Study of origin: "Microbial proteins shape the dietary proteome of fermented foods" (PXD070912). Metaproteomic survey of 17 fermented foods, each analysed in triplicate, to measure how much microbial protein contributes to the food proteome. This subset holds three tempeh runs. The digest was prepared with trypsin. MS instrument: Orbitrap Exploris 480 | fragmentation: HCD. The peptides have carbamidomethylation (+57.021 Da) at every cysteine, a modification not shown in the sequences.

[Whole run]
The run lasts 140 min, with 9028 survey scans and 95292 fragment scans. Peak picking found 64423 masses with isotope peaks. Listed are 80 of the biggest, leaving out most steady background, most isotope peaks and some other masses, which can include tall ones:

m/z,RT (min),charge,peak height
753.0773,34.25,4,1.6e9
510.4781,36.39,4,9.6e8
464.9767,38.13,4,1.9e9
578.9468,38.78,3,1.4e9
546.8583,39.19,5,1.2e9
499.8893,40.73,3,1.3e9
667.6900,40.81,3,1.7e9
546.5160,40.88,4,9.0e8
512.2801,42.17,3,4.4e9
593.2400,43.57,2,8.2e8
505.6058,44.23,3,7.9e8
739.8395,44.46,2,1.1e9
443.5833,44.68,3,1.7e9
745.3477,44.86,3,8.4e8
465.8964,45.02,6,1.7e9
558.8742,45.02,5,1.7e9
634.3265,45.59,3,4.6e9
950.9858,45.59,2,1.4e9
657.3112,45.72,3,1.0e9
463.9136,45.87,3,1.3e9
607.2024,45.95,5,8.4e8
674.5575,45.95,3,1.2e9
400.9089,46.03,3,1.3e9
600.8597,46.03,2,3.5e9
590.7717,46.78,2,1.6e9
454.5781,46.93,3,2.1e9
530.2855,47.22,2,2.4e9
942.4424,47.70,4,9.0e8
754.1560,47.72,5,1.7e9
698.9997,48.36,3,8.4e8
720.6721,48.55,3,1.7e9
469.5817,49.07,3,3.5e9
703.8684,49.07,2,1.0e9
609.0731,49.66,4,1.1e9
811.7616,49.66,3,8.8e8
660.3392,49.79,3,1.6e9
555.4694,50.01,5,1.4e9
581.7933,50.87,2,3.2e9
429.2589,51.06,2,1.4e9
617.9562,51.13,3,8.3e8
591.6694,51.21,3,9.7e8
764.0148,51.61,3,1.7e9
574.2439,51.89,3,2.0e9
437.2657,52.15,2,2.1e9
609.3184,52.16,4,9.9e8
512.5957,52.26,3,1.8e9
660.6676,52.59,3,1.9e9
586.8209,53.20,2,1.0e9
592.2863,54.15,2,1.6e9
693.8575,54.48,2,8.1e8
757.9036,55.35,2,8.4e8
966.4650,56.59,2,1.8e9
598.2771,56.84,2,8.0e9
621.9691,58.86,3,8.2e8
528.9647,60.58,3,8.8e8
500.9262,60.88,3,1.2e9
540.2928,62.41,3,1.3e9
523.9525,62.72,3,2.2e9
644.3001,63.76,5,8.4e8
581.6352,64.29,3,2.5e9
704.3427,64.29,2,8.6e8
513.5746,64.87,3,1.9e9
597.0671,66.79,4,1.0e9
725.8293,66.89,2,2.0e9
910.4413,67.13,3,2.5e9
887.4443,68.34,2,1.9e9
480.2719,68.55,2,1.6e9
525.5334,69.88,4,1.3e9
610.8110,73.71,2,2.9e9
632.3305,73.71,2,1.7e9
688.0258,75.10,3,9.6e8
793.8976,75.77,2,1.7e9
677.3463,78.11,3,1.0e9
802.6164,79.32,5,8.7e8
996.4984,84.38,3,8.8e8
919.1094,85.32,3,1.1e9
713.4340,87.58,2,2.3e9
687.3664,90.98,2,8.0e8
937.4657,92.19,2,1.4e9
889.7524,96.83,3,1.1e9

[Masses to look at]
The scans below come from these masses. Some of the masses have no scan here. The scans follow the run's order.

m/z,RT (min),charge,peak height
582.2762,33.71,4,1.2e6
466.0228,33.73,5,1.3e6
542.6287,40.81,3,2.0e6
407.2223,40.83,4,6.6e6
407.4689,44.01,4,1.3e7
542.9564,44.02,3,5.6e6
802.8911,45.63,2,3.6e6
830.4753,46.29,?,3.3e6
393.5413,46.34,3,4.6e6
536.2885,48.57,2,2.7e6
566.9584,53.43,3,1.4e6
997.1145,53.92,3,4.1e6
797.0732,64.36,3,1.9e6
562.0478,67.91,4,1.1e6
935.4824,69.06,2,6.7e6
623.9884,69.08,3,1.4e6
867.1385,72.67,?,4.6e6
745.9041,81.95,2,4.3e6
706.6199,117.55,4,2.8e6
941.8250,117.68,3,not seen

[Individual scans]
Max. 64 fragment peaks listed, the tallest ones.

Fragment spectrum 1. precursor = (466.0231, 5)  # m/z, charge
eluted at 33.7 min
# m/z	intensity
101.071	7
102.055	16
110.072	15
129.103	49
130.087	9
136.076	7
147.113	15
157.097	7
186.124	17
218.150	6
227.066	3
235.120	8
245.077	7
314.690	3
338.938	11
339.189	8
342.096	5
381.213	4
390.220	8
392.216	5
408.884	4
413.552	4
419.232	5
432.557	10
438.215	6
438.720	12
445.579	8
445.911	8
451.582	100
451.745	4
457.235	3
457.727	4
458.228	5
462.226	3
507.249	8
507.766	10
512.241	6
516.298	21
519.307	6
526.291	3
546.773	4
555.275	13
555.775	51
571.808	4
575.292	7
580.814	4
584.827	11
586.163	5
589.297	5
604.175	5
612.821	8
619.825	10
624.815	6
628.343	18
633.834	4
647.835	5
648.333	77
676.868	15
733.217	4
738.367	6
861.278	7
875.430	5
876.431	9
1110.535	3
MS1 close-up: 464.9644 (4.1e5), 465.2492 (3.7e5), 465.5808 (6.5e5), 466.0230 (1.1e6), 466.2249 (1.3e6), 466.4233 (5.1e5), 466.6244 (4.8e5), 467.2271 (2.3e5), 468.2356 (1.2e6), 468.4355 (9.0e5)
Candidates, best first:
- EDDEDEQIPSHPPRRPSHGK, probability 0.90
Peak labels: {"y1": 147.11, "y9^2": 516.30, "y10^2": 584.83, "y10^3": 390.22, "y11^2": 628.34, "y11^3": 419.23, "y12^2": 676.87, "y12^3": 451.58, "b2": 245.08, "b5": 604.18, "b6": 733.22, "b7": 861.28, "y1-H2O": 129.10, "y1-NH3": 130.09, "y2-H2O": 186.12, "y11-NH3^2": 619.83, "b2-H2O": 227.07, "b3-H2O": 342.10, "b5-H2O": 586.16, "a1": 102.06, "imm. Q": 101.07, "imm. H": 110.07}

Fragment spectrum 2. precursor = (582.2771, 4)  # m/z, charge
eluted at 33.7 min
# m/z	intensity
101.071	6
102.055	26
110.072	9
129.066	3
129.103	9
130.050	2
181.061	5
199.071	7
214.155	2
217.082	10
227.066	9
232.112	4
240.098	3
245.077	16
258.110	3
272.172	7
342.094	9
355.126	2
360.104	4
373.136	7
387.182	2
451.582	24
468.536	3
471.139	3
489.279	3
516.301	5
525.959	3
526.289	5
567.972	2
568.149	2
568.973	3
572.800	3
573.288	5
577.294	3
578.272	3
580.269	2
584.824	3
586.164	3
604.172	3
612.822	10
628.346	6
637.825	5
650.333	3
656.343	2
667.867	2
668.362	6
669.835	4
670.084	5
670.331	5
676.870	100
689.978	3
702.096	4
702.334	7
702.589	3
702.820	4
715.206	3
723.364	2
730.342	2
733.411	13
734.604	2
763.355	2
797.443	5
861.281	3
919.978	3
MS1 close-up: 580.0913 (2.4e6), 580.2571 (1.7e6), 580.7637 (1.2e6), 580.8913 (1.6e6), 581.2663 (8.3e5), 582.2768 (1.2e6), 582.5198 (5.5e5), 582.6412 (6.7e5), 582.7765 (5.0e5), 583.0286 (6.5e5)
The same neutral mass as scan 1, in a different charge state and at about the same time. The peaks in common include scan 1's b2, b5, b7, y9^2, y10^2, y11^2, y12^2 and y12^3.
Candidates, best first:
- EDDEDEQIPSHPPRRPSHGK, probability 0.90
Peak labels: {"y9^2": 516.30, "y10^2": 584.82, "y11^2": 628.35, "y12^2": 676.87, "y12^3": 451.58, "y13^2": 733.41, "y13^3": 489.28, "y14^2": 797.44, "y17^3": 656.34, "b2": 245.08, "b3": 360.10, "b5": 604.17, "b7": 861.28, "y1-H2O": 129.10, "y12-H2O^2": 667.87, "y12-NH3^2": 668.36, "b2-H2O": 227.07, "b3-H2O": 342.09, "b4-H2O": 471.14, "b5-H2O": 586.16, "b6-H2O": 715.21, "a1": 102.06, "a2": 217.08, "int EQ-H2O": 240.10, "int EQ": 258.11, "int DEQ-H2O": 355.13, "int DEQ": 373.14, "imm. Q": 101.07, "imm. H": 110.07}

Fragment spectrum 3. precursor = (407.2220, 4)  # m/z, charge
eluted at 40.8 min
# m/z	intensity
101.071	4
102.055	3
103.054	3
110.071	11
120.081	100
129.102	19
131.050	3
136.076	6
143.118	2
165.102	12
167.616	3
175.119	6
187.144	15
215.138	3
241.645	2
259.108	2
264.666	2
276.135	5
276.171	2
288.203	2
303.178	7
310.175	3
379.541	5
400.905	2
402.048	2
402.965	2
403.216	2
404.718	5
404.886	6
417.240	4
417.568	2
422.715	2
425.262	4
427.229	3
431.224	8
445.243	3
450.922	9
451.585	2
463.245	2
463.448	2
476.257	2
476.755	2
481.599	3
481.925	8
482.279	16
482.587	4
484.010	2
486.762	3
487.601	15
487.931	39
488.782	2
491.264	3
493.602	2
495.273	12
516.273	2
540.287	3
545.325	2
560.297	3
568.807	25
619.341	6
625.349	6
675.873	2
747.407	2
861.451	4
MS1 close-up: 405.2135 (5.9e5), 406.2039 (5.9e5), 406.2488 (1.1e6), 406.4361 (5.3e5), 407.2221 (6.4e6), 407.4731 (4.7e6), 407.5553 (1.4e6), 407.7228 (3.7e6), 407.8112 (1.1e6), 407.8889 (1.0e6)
Candidates, best first:
- FQTLFKNQHGHLR, probability 0.99
Peak labels: {"y1": 175.12, "y2": 288.20, "y3": 425.26, "y4": 482.28, "y4^2": 241.65, "y5": 619.34, "y5^2": 310.18, "y6": 747.41, "y7": 861.45, "y7^2": 431.22, "y8^2": 495.27, "y9^2": 568.81, "y9^3": 379.54, "y10^2": 625.35, "y10^3": 417.24, "y11^2": 675.87, "y11^3": 450.92, "y12^3": 493.60, "b2": 276.14, "y7-NH3^2": 422.72, "y8-NH3^2": 486.76, "y9-NH3^2": 560.30, "b2-NH3": 259.11, "prec-NH3^4": 402.97, "int TL-CO": 187.14, "int TL": 215.14, "int FK": 276.17, "imm. Q": 101.07, "imm. H": 110.07, "imm. F": 120.08, "prec-NH3^4 13C": 403.22}

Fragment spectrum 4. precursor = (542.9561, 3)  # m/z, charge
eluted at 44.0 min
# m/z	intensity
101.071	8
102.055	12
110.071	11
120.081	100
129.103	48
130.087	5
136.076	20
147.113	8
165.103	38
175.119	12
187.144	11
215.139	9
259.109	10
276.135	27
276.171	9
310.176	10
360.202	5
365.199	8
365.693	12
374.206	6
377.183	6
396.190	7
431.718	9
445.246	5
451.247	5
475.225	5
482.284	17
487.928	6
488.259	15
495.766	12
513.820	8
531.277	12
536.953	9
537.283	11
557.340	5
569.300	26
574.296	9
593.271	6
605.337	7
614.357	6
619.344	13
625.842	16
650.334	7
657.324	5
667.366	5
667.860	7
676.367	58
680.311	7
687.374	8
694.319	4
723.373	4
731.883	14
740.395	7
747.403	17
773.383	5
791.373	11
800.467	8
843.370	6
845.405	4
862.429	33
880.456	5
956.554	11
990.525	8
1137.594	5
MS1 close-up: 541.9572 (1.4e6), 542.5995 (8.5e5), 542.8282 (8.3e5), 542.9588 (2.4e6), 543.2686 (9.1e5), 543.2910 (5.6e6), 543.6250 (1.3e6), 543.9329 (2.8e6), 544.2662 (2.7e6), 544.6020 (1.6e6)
Against scan 3, this peptide measures about 0.99 Da heavier. The peaks in common include scan 3's b2, y1, y4, y5, y5^2 and y6. Moved by the same mass, divided by the ion's charge: that scan's y7 to 862.43, y7^2 to 431.72, y8^2 to 495.77, y9^2 to 569.30, y10^2 to 625.84.
Candidates, best first:
- FQTLFKN[Deamidated]QHGHLR, probability 0.99
Peak labels: {"y1": 175.12, "y4": 482.28, "y5": 619.34, "y5^2": 310.18, "y6": 747.40, "y6^2": 374.21, "y7": 862.43, "y7^2": 431.72, "y8": 990.53, "y8^2": 495.77, "y9": 1137.59, "y9^2": 569.30, "y10^2": 625.84, "y11^2": 676.37, "y11^3": 451.25, "y12^2": 740.40, "b2": 276.14, "b3": 377.18, "b7": 880.46, "y6-NH3^2": 365.69, "y7-NH3": 845.41, "y11-H2O^2": 667.37, "y12-NH3^2": 731.88, "b2-NH3": 259.11, "prec-H2O^3": 536.95, "prec-NH3^3": 537.28, "int TL-CO": 187.14, "int TL": 215.14, "int FK": 276.17, "imm. Q": 101.07, "imm. H": 110.07, "imm. F": 120.08}

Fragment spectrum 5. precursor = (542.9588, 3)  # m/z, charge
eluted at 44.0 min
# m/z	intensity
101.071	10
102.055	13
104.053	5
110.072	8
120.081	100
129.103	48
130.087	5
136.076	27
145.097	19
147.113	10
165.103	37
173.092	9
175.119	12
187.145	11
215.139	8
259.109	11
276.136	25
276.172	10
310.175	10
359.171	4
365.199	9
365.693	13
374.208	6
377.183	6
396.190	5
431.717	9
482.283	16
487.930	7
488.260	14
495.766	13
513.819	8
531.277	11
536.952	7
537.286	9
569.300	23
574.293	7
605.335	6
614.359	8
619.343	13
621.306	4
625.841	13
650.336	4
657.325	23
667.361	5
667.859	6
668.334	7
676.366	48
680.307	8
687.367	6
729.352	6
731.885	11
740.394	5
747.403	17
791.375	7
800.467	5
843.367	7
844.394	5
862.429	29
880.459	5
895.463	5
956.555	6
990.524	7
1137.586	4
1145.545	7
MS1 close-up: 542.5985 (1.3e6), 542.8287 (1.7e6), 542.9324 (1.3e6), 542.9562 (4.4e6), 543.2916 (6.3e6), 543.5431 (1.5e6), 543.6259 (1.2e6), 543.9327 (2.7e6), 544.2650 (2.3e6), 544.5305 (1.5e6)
The same precursor as scan 4 and at about the same time. Shared peaks include that scan's y7^2, y8, y8^2, y9, y9^2, y10^2, y11^2 and y12^2.
Candidates, best first:
- FQTLFKN[Deamidated]QHGHLR, probability 0.99
Peak labels: {"y1": 175.12, "y4": 482.28, "y5": 619.34, "y5^2": 310.18, "y6": 747.40, "y6^2": 374.21, "y7": 862.43, "y7^2": 431.72, "y8": 990.52, "y8^2": 495.77, "y9": 1137.59, "y9^2": 569.30, "y10^2": 625.84, "y11^2": 676.37, "y12^2": 740.39, "b2": 276.14, "b3": 377.18, "b7": 880.46, "y6-NH3^2": 365.69, "y11-H2O^2": 667.36, "y11-NH3^2": 667.86, "y12-NH3^2": 731.89, "b2-NH3": 259.11, "b3-H2O": 359.17, "prec-H2O^3": 536.95, "int TL-CO": 187.15, "int TL": 215.14, "int FK": 276.17, "imm. Q": 101.07, "imm. H": 110.07, "imm. F": 120.08, "prec-H2O^3 13C": 537.29}

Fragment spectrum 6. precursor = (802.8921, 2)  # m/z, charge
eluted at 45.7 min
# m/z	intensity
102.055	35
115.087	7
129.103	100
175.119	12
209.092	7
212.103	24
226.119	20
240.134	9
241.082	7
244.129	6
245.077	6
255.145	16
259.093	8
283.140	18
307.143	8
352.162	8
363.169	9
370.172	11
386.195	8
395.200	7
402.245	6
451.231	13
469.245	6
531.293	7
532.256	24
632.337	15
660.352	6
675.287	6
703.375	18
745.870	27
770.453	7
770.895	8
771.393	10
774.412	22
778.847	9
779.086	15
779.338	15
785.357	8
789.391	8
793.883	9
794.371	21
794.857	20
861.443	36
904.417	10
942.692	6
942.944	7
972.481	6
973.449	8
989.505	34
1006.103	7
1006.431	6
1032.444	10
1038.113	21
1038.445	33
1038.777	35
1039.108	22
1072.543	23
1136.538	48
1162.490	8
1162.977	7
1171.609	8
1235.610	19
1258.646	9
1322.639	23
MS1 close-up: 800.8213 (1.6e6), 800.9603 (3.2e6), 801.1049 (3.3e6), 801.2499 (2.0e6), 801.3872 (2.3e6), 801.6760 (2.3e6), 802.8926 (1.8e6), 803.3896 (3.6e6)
Candidates, best first:
- GGPASVM[Oxidation]QSAATENLR, probability 0.99
Peak labels: {"y1": 175.12, "y3": 402.25, "y4": 531.29, "y5": 632.34, "y6": 703.38, "y7": 774.41, "y8": 861.44, "y9": 989.51, "y10": 1136.54, "y11": 1235.61, "y12": 1322.64, "y14^2": 745.87, "b3": 212.10, "b4": 283.14, "b5": 370.17, "b6": 469.25, "b11": 973.45, "y9-NH3": 972.48, "y10-CH4SO": 1072.54, "y11-CH4SO": 1171.61, "y12-CH4SO": 1258.65, "b5-H2O": 352.16, "b6-H2O": 451.23, "a4": 255.15, "prec-CH4SO^2": 770.90, "prec-H2O^2": 793.88, "prec-NH3^2": 794.37, "int GPA": 226.12, "int AAT": 244.13, "imm. E": 102.06, "prec-CH4SO^2 13C": 771.39}

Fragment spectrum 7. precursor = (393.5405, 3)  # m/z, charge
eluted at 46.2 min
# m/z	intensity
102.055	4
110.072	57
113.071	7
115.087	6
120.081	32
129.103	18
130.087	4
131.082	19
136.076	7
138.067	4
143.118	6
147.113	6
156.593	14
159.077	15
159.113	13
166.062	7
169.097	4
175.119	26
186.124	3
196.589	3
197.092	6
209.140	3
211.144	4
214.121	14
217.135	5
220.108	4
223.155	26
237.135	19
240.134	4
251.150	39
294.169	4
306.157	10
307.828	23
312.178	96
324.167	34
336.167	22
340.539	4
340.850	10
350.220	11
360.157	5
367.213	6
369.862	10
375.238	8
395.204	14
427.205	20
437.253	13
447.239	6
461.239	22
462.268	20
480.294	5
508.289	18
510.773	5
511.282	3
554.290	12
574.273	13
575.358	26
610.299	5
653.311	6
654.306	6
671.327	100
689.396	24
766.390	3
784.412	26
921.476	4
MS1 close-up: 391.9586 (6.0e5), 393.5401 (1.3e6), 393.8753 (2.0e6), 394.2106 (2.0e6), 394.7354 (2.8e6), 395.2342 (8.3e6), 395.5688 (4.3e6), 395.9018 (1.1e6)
Candidates, best first:
- ASVHLPFDHR, probability 0.99
Peak labels: {"y1": 175.12, "y2": 312.18, "y2^2": 156.59, "y3": 427.21, "y4": 574.27, "y5": 671.33, "y5^2": 336.17, "y6": 784.41, "y7": 921.48, "y7^2": 461.24, "y7^3": 307.83, "y8^2": 510.77, "y8^3": 340.85, "y9^2": 554.29, "y9^3": 369.86, "b2": 159.08, "b4": 395.20, "b5": 508.29, "y5-H2O": 653.31, "y5-NH3": 654.31, "b3-H2O": 240.13, "b6-H2O^2": 294.17, "a2": 131.08, "a5": 480.29, "int VH-CO": 209.14, "int LP": 211.14, "int HL-CO": 223.16, "int VH": 237.14, "int HL": 251.15, "int SVH-H2O": 306.16, "int SVH": 324.17, "int VHL": 350.22, "int PFD": 360.16, "int SVHL": 437.25, "imm. H": 110.07, "imm. F": 120.08}

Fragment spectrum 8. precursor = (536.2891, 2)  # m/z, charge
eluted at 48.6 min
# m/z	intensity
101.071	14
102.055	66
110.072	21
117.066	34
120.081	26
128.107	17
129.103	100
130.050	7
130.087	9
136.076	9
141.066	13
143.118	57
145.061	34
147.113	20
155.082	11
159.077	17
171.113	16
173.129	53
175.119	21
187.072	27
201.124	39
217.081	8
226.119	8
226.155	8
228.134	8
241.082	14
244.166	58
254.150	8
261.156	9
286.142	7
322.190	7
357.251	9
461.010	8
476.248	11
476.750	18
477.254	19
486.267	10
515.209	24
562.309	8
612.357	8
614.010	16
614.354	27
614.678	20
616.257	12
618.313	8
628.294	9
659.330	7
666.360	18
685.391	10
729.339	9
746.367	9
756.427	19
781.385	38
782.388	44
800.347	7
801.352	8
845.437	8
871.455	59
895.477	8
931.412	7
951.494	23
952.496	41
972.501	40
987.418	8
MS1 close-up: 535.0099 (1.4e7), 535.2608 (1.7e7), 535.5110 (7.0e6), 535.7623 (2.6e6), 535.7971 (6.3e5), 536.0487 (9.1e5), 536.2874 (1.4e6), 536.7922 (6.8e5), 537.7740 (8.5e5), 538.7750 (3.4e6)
Candidates, best first:
- VTDADNVIPK, probability 0.99
Peak labels: {"y1": 147.11, "y2": 244.17, "y3": 357.25, "y6": 685.39, "y7": 756.43, "y8": 871.46, "y9": 972.50, "b2": 201.12, "b6": 616.26, "y1-H2O": 129.10, "y1-NH3": 130.09, "y2-H2O": 226.16, "a2": 173.13}

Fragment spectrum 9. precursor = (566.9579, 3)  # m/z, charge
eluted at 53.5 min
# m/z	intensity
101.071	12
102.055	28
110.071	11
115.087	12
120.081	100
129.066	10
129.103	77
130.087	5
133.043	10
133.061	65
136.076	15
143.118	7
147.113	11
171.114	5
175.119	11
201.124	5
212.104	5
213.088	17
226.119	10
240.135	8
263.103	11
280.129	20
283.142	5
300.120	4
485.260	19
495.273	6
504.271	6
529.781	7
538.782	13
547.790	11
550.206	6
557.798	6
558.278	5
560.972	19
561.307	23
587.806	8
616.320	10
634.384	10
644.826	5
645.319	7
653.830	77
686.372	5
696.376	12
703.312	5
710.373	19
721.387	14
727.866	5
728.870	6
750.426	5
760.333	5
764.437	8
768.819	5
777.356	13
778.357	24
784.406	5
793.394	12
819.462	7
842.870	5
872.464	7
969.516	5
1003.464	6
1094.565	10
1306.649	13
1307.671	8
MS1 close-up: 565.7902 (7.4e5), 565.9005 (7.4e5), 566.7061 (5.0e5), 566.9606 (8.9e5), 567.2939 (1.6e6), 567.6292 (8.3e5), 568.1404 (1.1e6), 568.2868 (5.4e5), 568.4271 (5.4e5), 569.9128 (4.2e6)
Candidates, best first:
- LRHNIGQTSSPDIFN, probability 0.99
Peak labels: {"y1": 133.06, "y2": 280.13, "y14^2": 793.39, "b5": 634.38, "b7": 819.46, "b9^2": 504.27, "b10": 1094.57, "b10^2": 547.79, "b12": 1306.65, "b12^2": 653.83, "b13^2": 710.37, "y2-NH3": 263.10, "b9-H2O^2": 495.27, "b10-H2O^2": 538.78, "b11-NH3^2": 587.81, "b12-H2O^2": 644.83, "b12-NH3^2": 645.32, "int IG-CO": 143.12, "int IG": 171.11, "int PD": 213.09, "int SPD": 300.12, "imm. Q": 101.07, "imm. H": 110.07, "imm. F": 120.08}

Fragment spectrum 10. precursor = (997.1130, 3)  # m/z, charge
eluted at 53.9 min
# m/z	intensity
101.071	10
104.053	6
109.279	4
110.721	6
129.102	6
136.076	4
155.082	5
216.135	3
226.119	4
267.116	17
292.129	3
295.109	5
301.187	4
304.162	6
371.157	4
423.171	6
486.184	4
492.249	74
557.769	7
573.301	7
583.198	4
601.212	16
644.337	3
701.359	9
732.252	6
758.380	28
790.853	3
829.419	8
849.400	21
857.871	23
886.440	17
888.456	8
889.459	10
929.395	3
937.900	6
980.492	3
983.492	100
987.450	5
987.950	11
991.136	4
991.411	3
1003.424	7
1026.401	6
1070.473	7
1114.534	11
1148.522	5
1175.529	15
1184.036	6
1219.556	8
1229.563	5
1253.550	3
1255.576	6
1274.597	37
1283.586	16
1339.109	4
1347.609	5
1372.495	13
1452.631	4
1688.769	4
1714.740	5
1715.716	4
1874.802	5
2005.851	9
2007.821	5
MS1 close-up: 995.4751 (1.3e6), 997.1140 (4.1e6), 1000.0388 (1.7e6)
Candidates, best first:
- MYQGAAARPGGDVPTGDDDMPGAGGAGSGAGPK at M+1, probability 0.99
Peak labels: {"y3": 301.19, "y7": 573.30, "y8": 644.34, "y9": 701.36, "y10": 758.38, "y11": 829.42, "y12": 886.44, "y13": 983.49, "y13^2": 492.25, "y14": 1114.53, "y14^2": 557.77, "y15": 1229.56, "y20": 1714.74, "y20^2": 857.87, "y25^2": 1070.47, "y26^2": 1148.52, "y27^2": 1184.04, "y28^2": 1219.56, "y30^2": 1283.59, "y31^2": 1347.61, "b2": 295.11, "b3": 423.17, "b8": 849.40, "b12": 1175.53, "b13": 1274.60, "b19": 1874.80, "b19^2": 937.90, "b20": 2005.85, "b20^2": 1003.42, "y1-H2O": 129.10, "y31-NH3^2": 1339.11, "b19-NH3^2": 929.40, "a2": 267.12, "int PG": 155.08, "int PGA": 226.12, "int YQ": 292.13, "int PTGD": 371.16, "int PTGDD": 486.18, "int PTGDDD": 601.21, "imm. Q": 101.07, "imm. M": 104.05, "imm. Y": 136.08}

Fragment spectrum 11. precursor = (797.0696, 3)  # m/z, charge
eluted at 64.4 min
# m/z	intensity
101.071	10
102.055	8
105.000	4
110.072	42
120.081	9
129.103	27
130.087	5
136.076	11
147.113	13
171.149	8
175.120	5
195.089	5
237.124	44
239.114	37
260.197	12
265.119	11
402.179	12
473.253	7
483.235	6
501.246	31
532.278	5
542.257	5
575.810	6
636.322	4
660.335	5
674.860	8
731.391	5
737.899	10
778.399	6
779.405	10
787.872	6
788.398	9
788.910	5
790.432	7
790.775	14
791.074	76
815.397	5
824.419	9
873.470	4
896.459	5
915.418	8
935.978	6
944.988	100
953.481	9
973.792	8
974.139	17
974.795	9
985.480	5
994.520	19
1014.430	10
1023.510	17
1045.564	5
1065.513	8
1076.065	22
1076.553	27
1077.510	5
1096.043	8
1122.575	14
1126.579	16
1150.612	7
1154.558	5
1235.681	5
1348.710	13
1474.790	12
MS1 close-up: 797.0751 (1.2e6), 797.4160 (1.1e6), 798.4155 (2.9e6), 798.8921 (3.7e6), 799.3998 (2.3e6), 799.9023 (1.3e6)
Candidates, best first:
- HTYVPSETPAALVGYREEELK, probability 0.99
Peak labels: {"y1": 147.11, "y2": 260.20, "y8": 1023.51, "y9": 1122.58, "y13": 1474.79, "y13^2": 737.90, "y16^2": 896.46, "y17^2": 944.99, "y18^2": 994.52, "y19^2": 1076.07, "y20^2": 1126.58, "b2": 239.11, "b3": 402.18, "b4": 501.25, "b8": 915.42, "b10^2": 542.26, "b11": 1154.56, "b19^2": 1065.51, "y1-H2O": 129.10, "y1-NH3": 130.09, "y17-H2O^2": 935.98, "b4-H2O": 483.24, "a4": 473.25, "prec-H2O^3": 791.07, "int TY-CO": 237.12, "int TY": 265.12, "imm. E": 102.06, "imm. H": 110.07, "imm. Y": 136.08}

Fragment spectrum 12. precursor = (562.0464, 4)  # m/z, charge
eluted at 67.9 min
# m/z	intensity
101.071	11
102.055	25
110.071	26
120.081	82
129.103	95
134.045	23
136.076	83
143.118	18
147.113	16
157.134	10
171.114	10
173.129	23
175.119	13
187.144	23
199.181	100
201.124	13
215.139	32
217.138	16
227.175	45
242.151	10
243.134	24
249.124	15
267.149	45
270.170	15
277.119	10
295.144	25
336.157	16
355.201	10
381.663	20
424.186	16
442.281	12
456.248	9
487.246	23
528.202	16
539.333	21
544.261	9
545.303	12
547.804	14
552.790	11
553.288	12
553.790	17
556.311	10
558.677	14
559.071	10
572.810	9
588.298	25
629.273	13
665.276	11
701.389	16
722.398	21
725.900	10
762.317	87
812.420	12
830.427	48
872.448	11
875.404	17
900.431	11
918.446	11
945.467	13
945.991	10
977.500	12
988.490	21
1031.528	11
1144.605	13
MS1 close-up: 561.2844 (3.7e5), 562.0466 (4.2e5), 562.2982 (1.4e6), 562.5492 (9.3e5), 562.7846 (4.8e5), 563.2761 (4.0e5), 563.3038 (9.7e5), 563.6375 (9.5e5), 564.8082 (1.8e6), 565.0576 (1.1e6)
Candidates, best first:
- ILEFNSKPNTLLLPHHADAD, probability 0.90
Peak labels: {"y1": 134.05, "y5": 528.20, "y6": 665.28, "y7": 762.32, "y7^2": 381.66, "y8": 875.40, "y9": 988.49, "y17^2": 945.47, "b2": 227.18, "b10": 1144.61, "b10^2": 572.81, "b8-H2O^2": 456.25, "a2": 199.18, "imm. E": 102.06, "imm. H": 110.07, "imm. F": 120.08}

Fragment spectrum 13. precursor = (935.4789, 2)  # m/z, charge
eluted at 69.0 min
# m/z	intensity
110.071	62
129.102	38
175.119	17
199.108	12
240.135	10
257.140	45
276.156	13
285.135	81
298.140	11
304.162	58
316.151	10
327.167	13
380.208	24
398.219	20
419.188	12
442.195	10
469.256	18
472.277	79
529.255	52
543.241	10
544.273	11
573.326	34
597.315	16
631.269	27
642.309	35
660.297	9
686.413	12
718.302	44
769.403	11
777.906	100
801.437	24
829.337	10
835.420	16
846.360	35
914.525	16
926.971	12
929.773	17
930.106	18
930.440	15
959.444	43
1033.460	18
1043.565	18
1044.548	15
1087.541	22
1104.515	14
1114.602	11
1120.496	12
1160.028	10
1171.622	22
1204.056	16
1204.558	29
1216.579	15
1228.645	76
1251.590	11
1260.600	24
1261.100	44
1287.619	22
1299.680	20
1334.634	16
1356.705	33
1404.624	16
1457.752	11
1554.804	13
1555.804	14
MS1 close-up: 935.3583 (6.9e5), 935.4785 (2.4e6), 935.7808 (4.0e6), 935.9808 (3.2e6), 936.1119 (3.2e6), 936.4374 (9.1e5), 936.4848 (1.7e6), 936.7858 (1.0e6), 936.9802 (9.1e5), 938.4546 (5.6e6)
Candidates, best first:
- VTDPTGAGGAEIDITPVEK, probability 0.99
Peak labels: {"y2": 276.16, "y4": 472.28, "y5": 573.33, "y6": 686.41, "y7": 801.44, "y8": 914.53, "y9": 1043.57, "y10": 1114.60, "y11": 1171.62, "y12": 1228.65, "y13": 1299.68, "y14": 1356.71, "y15": 1457.75, "y16": 1554.80, "y16^2": 777.91, "y17^2": 835.42, "b3": 316.15, "b7": 642.31, "y1-H2O": 129.10, "b3-H2O": 298.14, "prec-NH3^2": 926.97, "int PTGA": 327.17, "y16 13C": 1555.80}
Probable second peptide in the scan: HFLAQSFNTNEDIAEKLQSPDDER/3 at m/z 935.44, with y1 175.12, b2 285.14, y2 304.16, b3 398.22, y3 419.19, b4 469.26, b5 597.32, y5 631.27, y6 718.30, y7 846.36, y8 959.44, y9 1087.54, y10 1216.58, y11 1287.62, b12 1404.62

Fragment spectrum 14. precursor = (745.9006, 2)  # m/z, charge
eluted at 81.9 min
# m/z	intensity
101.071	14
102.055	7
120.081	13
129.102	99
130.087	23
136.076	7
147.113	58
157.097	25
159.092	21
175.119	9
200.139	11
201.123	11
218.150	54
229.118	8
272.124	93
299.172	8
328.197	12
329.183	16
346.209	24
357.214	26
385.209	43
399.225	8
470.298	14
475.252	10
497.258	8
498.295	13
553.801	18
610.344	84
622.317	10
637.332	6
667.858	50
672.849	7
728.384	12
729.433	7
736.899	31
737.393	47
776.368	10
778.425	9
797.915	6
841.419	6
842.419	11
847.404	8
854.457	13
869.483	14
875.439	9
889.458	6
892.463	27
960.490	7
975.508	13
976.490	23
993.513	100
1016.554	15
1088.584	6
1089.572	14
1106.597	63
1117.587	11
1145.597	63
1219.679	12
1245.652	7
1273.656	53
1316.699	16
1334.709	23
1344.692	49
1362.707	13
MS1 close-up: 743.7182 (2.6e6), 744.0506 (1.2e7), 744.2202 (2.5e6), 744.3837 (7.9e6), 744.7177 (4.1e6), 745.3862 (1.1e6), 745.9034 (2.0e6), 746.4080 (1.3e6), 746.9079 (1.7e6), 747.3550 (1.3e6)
Candidates, best first:
- GVDLLTNRFEQAK, probability 0.99
Peak labels: {"y1": 147.11, "y2": 218.15, "y3": 346.21, "y4": 475.25, "y5": 622.32, "y6": 778.43, "y7": 892.46, "y8": 993.51, "y8^2": 497.26, "y9": 1106.60, "y9^2": 553.80, "y10": 1219.68, "y10^2": 610.34, "y11": 1334.71, "y11^2": 667.86, "b2": 157.10, "b3": 272.12, "b4": 385.21, "b5": 498.30, "b8": 869.48, "b9": 1016.55, "b10": 1145.60, "b11": 1273.66, "b11^2": 637.33, "b12": 1344.69, "b12^2": 672.85, "y1-NH3": 130.09, "y2-H2O": 200.14, "y2-NH3": 201.12, "y3-H2O": 328.20, "y3-NH3": 329.18, "y7-NH3": 875.44, "y8-H2O": 975.51, "y8-NH3": 976.49, "y9-H2O": 1088.58, "y9-NH3": 1089.57, "y11-H2O": 1316.70, "a2": 129.10, "a4": 357.21, "a5": 470.30, "a11": 1245.65, "prec-H2O^2": 736.90, "prec-NH3^2": 737.39, "int DL": 229.12, "imm. Q": 101.07, "imm. E": 102.06, "imm. F": 120.08}

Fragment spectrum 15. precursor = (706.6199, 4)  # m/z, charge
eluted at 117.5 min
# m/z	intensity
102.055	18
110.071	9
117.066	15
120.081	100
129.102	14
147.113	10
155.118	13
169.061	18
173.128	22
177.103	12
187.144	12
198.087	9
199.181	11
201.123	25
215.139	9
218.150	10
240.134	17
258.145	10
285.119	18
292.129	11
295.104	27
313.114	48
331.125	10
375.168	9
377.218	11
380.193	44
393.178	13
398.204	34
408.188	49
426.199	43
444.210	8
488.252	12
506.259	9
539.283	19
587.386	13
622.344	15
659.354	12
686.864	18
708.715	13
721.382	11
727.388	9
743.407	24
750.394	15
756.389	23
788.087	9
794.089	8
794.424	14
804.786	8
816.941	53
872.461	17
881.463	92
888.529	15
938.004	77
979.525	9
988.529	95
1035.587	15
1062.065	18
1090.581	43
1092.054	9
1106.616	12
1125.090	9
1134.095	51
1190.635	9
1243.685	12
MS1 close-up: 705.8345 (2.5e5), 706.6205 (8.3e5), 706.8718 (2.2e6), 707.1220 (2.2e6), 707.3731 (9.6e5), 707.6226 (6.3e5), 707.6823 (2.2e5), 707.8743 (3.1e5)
Candidates, best first:
- EGGSILSGFTLEFLEHAFSVDKQIAK, probability 0.99
Peak labels: {"y1": 147.11, "y2": 218.15, "y5": 587.39, "y9": 1035.59, "y10": 1106.62, "y11": 1243.69, "y11^2": 622.34, "y12^2": 686.86, "y13^2": 743.41, "y14^2": 816.94, "y15^2": 881.46, "y16^2": 938.00, "y17^2": 988.53, "y17^3": 659.35, "y18^2": 1062.07, "y19^2": 1090.58, "y19^3": 727.39, "y20^2": 1134.10, "y20^3": 756.39, "y21^2": 1190.64, "y21^3": 794.09, "b4": 331.13, "b5": 444.21, "y1-H2O": 129.10, "y2-NH3": 201.12, "y15-H2O^2": 872.46, "y17-H2O^2": 979.53, "y20-H2O^2": 1125.09, "b2-H2O": 169.06, "b4-H2O": 313.11, "b5-H2O": 426.20, "b6-H2O": 539.28, "a1": 102.06, "int TL-CO": 187.14, "int TL": 215.14, "int GSI-H2O": 240.13, "int GSI": 258.15, "int SGF": 292.13, "int LEH": 380.19, "int SGFT": 393.18, "imm. H": 110.07, "imm. F": 120.08, "y21^3 13C": 794.42}

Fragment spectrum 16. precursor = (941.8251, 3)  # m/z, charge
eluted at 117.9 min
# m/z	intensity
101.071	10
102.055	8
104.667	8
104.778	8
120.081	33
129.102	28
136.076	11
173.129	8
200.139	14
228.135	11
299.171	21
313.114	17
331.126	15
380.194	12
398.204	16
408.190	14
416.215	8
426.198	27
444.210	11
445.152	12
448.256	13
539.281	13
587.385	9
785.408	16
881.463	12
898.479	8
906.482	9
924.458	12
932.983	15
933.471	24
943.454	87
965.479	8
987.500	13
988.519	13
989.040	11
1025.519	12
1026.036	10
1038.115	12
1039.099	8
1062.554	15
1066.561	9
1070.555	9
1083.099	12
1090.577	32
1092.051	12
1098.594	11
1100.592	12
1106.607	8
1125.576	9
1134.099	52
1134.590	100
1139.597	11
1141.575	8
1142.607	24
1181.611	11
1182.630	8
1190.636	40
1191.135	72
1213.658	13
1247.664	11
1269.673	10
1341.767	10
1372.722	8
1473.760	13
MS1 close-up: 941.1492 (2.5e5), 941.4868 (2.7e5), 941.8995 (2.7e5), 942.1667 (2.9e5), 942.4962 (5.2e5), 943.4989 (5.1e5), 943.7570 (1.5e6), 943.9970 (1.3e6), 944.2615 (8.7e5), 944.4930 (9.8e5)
The same neutral mass as scan 15, in a different charge state and at about the same time. The peaks in common include scan 15's b5, y5, y10, y15^2, y17^2, y19^2, y20^2 and y21^2.
Candidates, best first:
- EGGSILSGFTLEFLEHAFSVDKQIAK, probability 0.90
Peak labels: {"y5": 587.39, "y10": 1106.61, "y12": 1372.72, "y15^2": 881.46, "y17^2": 988.52, "y19^2": 1090.58, "y20^2": 1134.10, "y21^2": 1190.64, "b4": 331.13, "b5": 444.21, "b11": 1062.55, "y1-H2O": 129.10, "y2-H2O": 200.14, "y20-NH3^2": 1125.58, "y21-H2O^2": 1181.61, "b4-H2O": 313.11, "b5-H2O": 426.20, "b6-H2O": 539.28, "a1": 102.06, "a5": 416.22, "int LEH": 380.19, "imm. Q": 101.07, "imm. F": 120.08, "y21^2 13C": 1191.14}

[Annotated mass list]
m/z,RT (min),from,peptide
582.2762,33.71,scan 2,EDDEDEQIPSHPPRRPSHGK
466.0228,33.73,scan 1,EDDEDEQIPSHPPRRPSHGK
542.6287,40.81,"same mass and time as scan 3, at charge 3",FQTLFKNQHGHLR
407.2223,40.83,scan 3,FQTLFKNQHGHLR
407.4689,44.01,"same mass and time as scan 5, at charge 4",FQTLFKN[Deamidated]QHGHLR
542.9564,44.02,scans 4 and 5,FQTLFKN[Deamidated]QHGHLR
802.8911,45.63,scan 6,GGPASVM[Oxidation]QSAATENLR
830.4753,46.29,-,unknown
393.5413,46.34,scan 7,ASVHLPFDHR
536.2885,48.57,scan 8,VTDADNVIPK
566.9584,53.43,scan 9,LRHNIGQTSSPDIFN
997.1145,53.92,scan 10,MYQGAAARPGGDVPTGDDDMPGAGGAGSGAGPK at M+1
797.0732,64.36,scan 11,HTYVPSETPAALVGYREEELK
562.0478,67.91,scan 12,ILEFNSKPNTLLLPHHADAD
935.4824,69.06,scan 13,VTDPTGAGGAEIDITPVEK
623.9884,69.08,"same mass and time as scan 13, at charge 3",VTDPTGAGGAEIDITPVEK
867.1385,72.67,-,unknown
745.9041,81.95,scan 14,GVDLLTNRFEQAK
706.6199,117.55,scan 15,EGGSILSGFTLEFLEHAFSVDKQIAK
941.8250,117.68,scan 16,EGGSILSGFTLEFLEHAFSVDKQIAK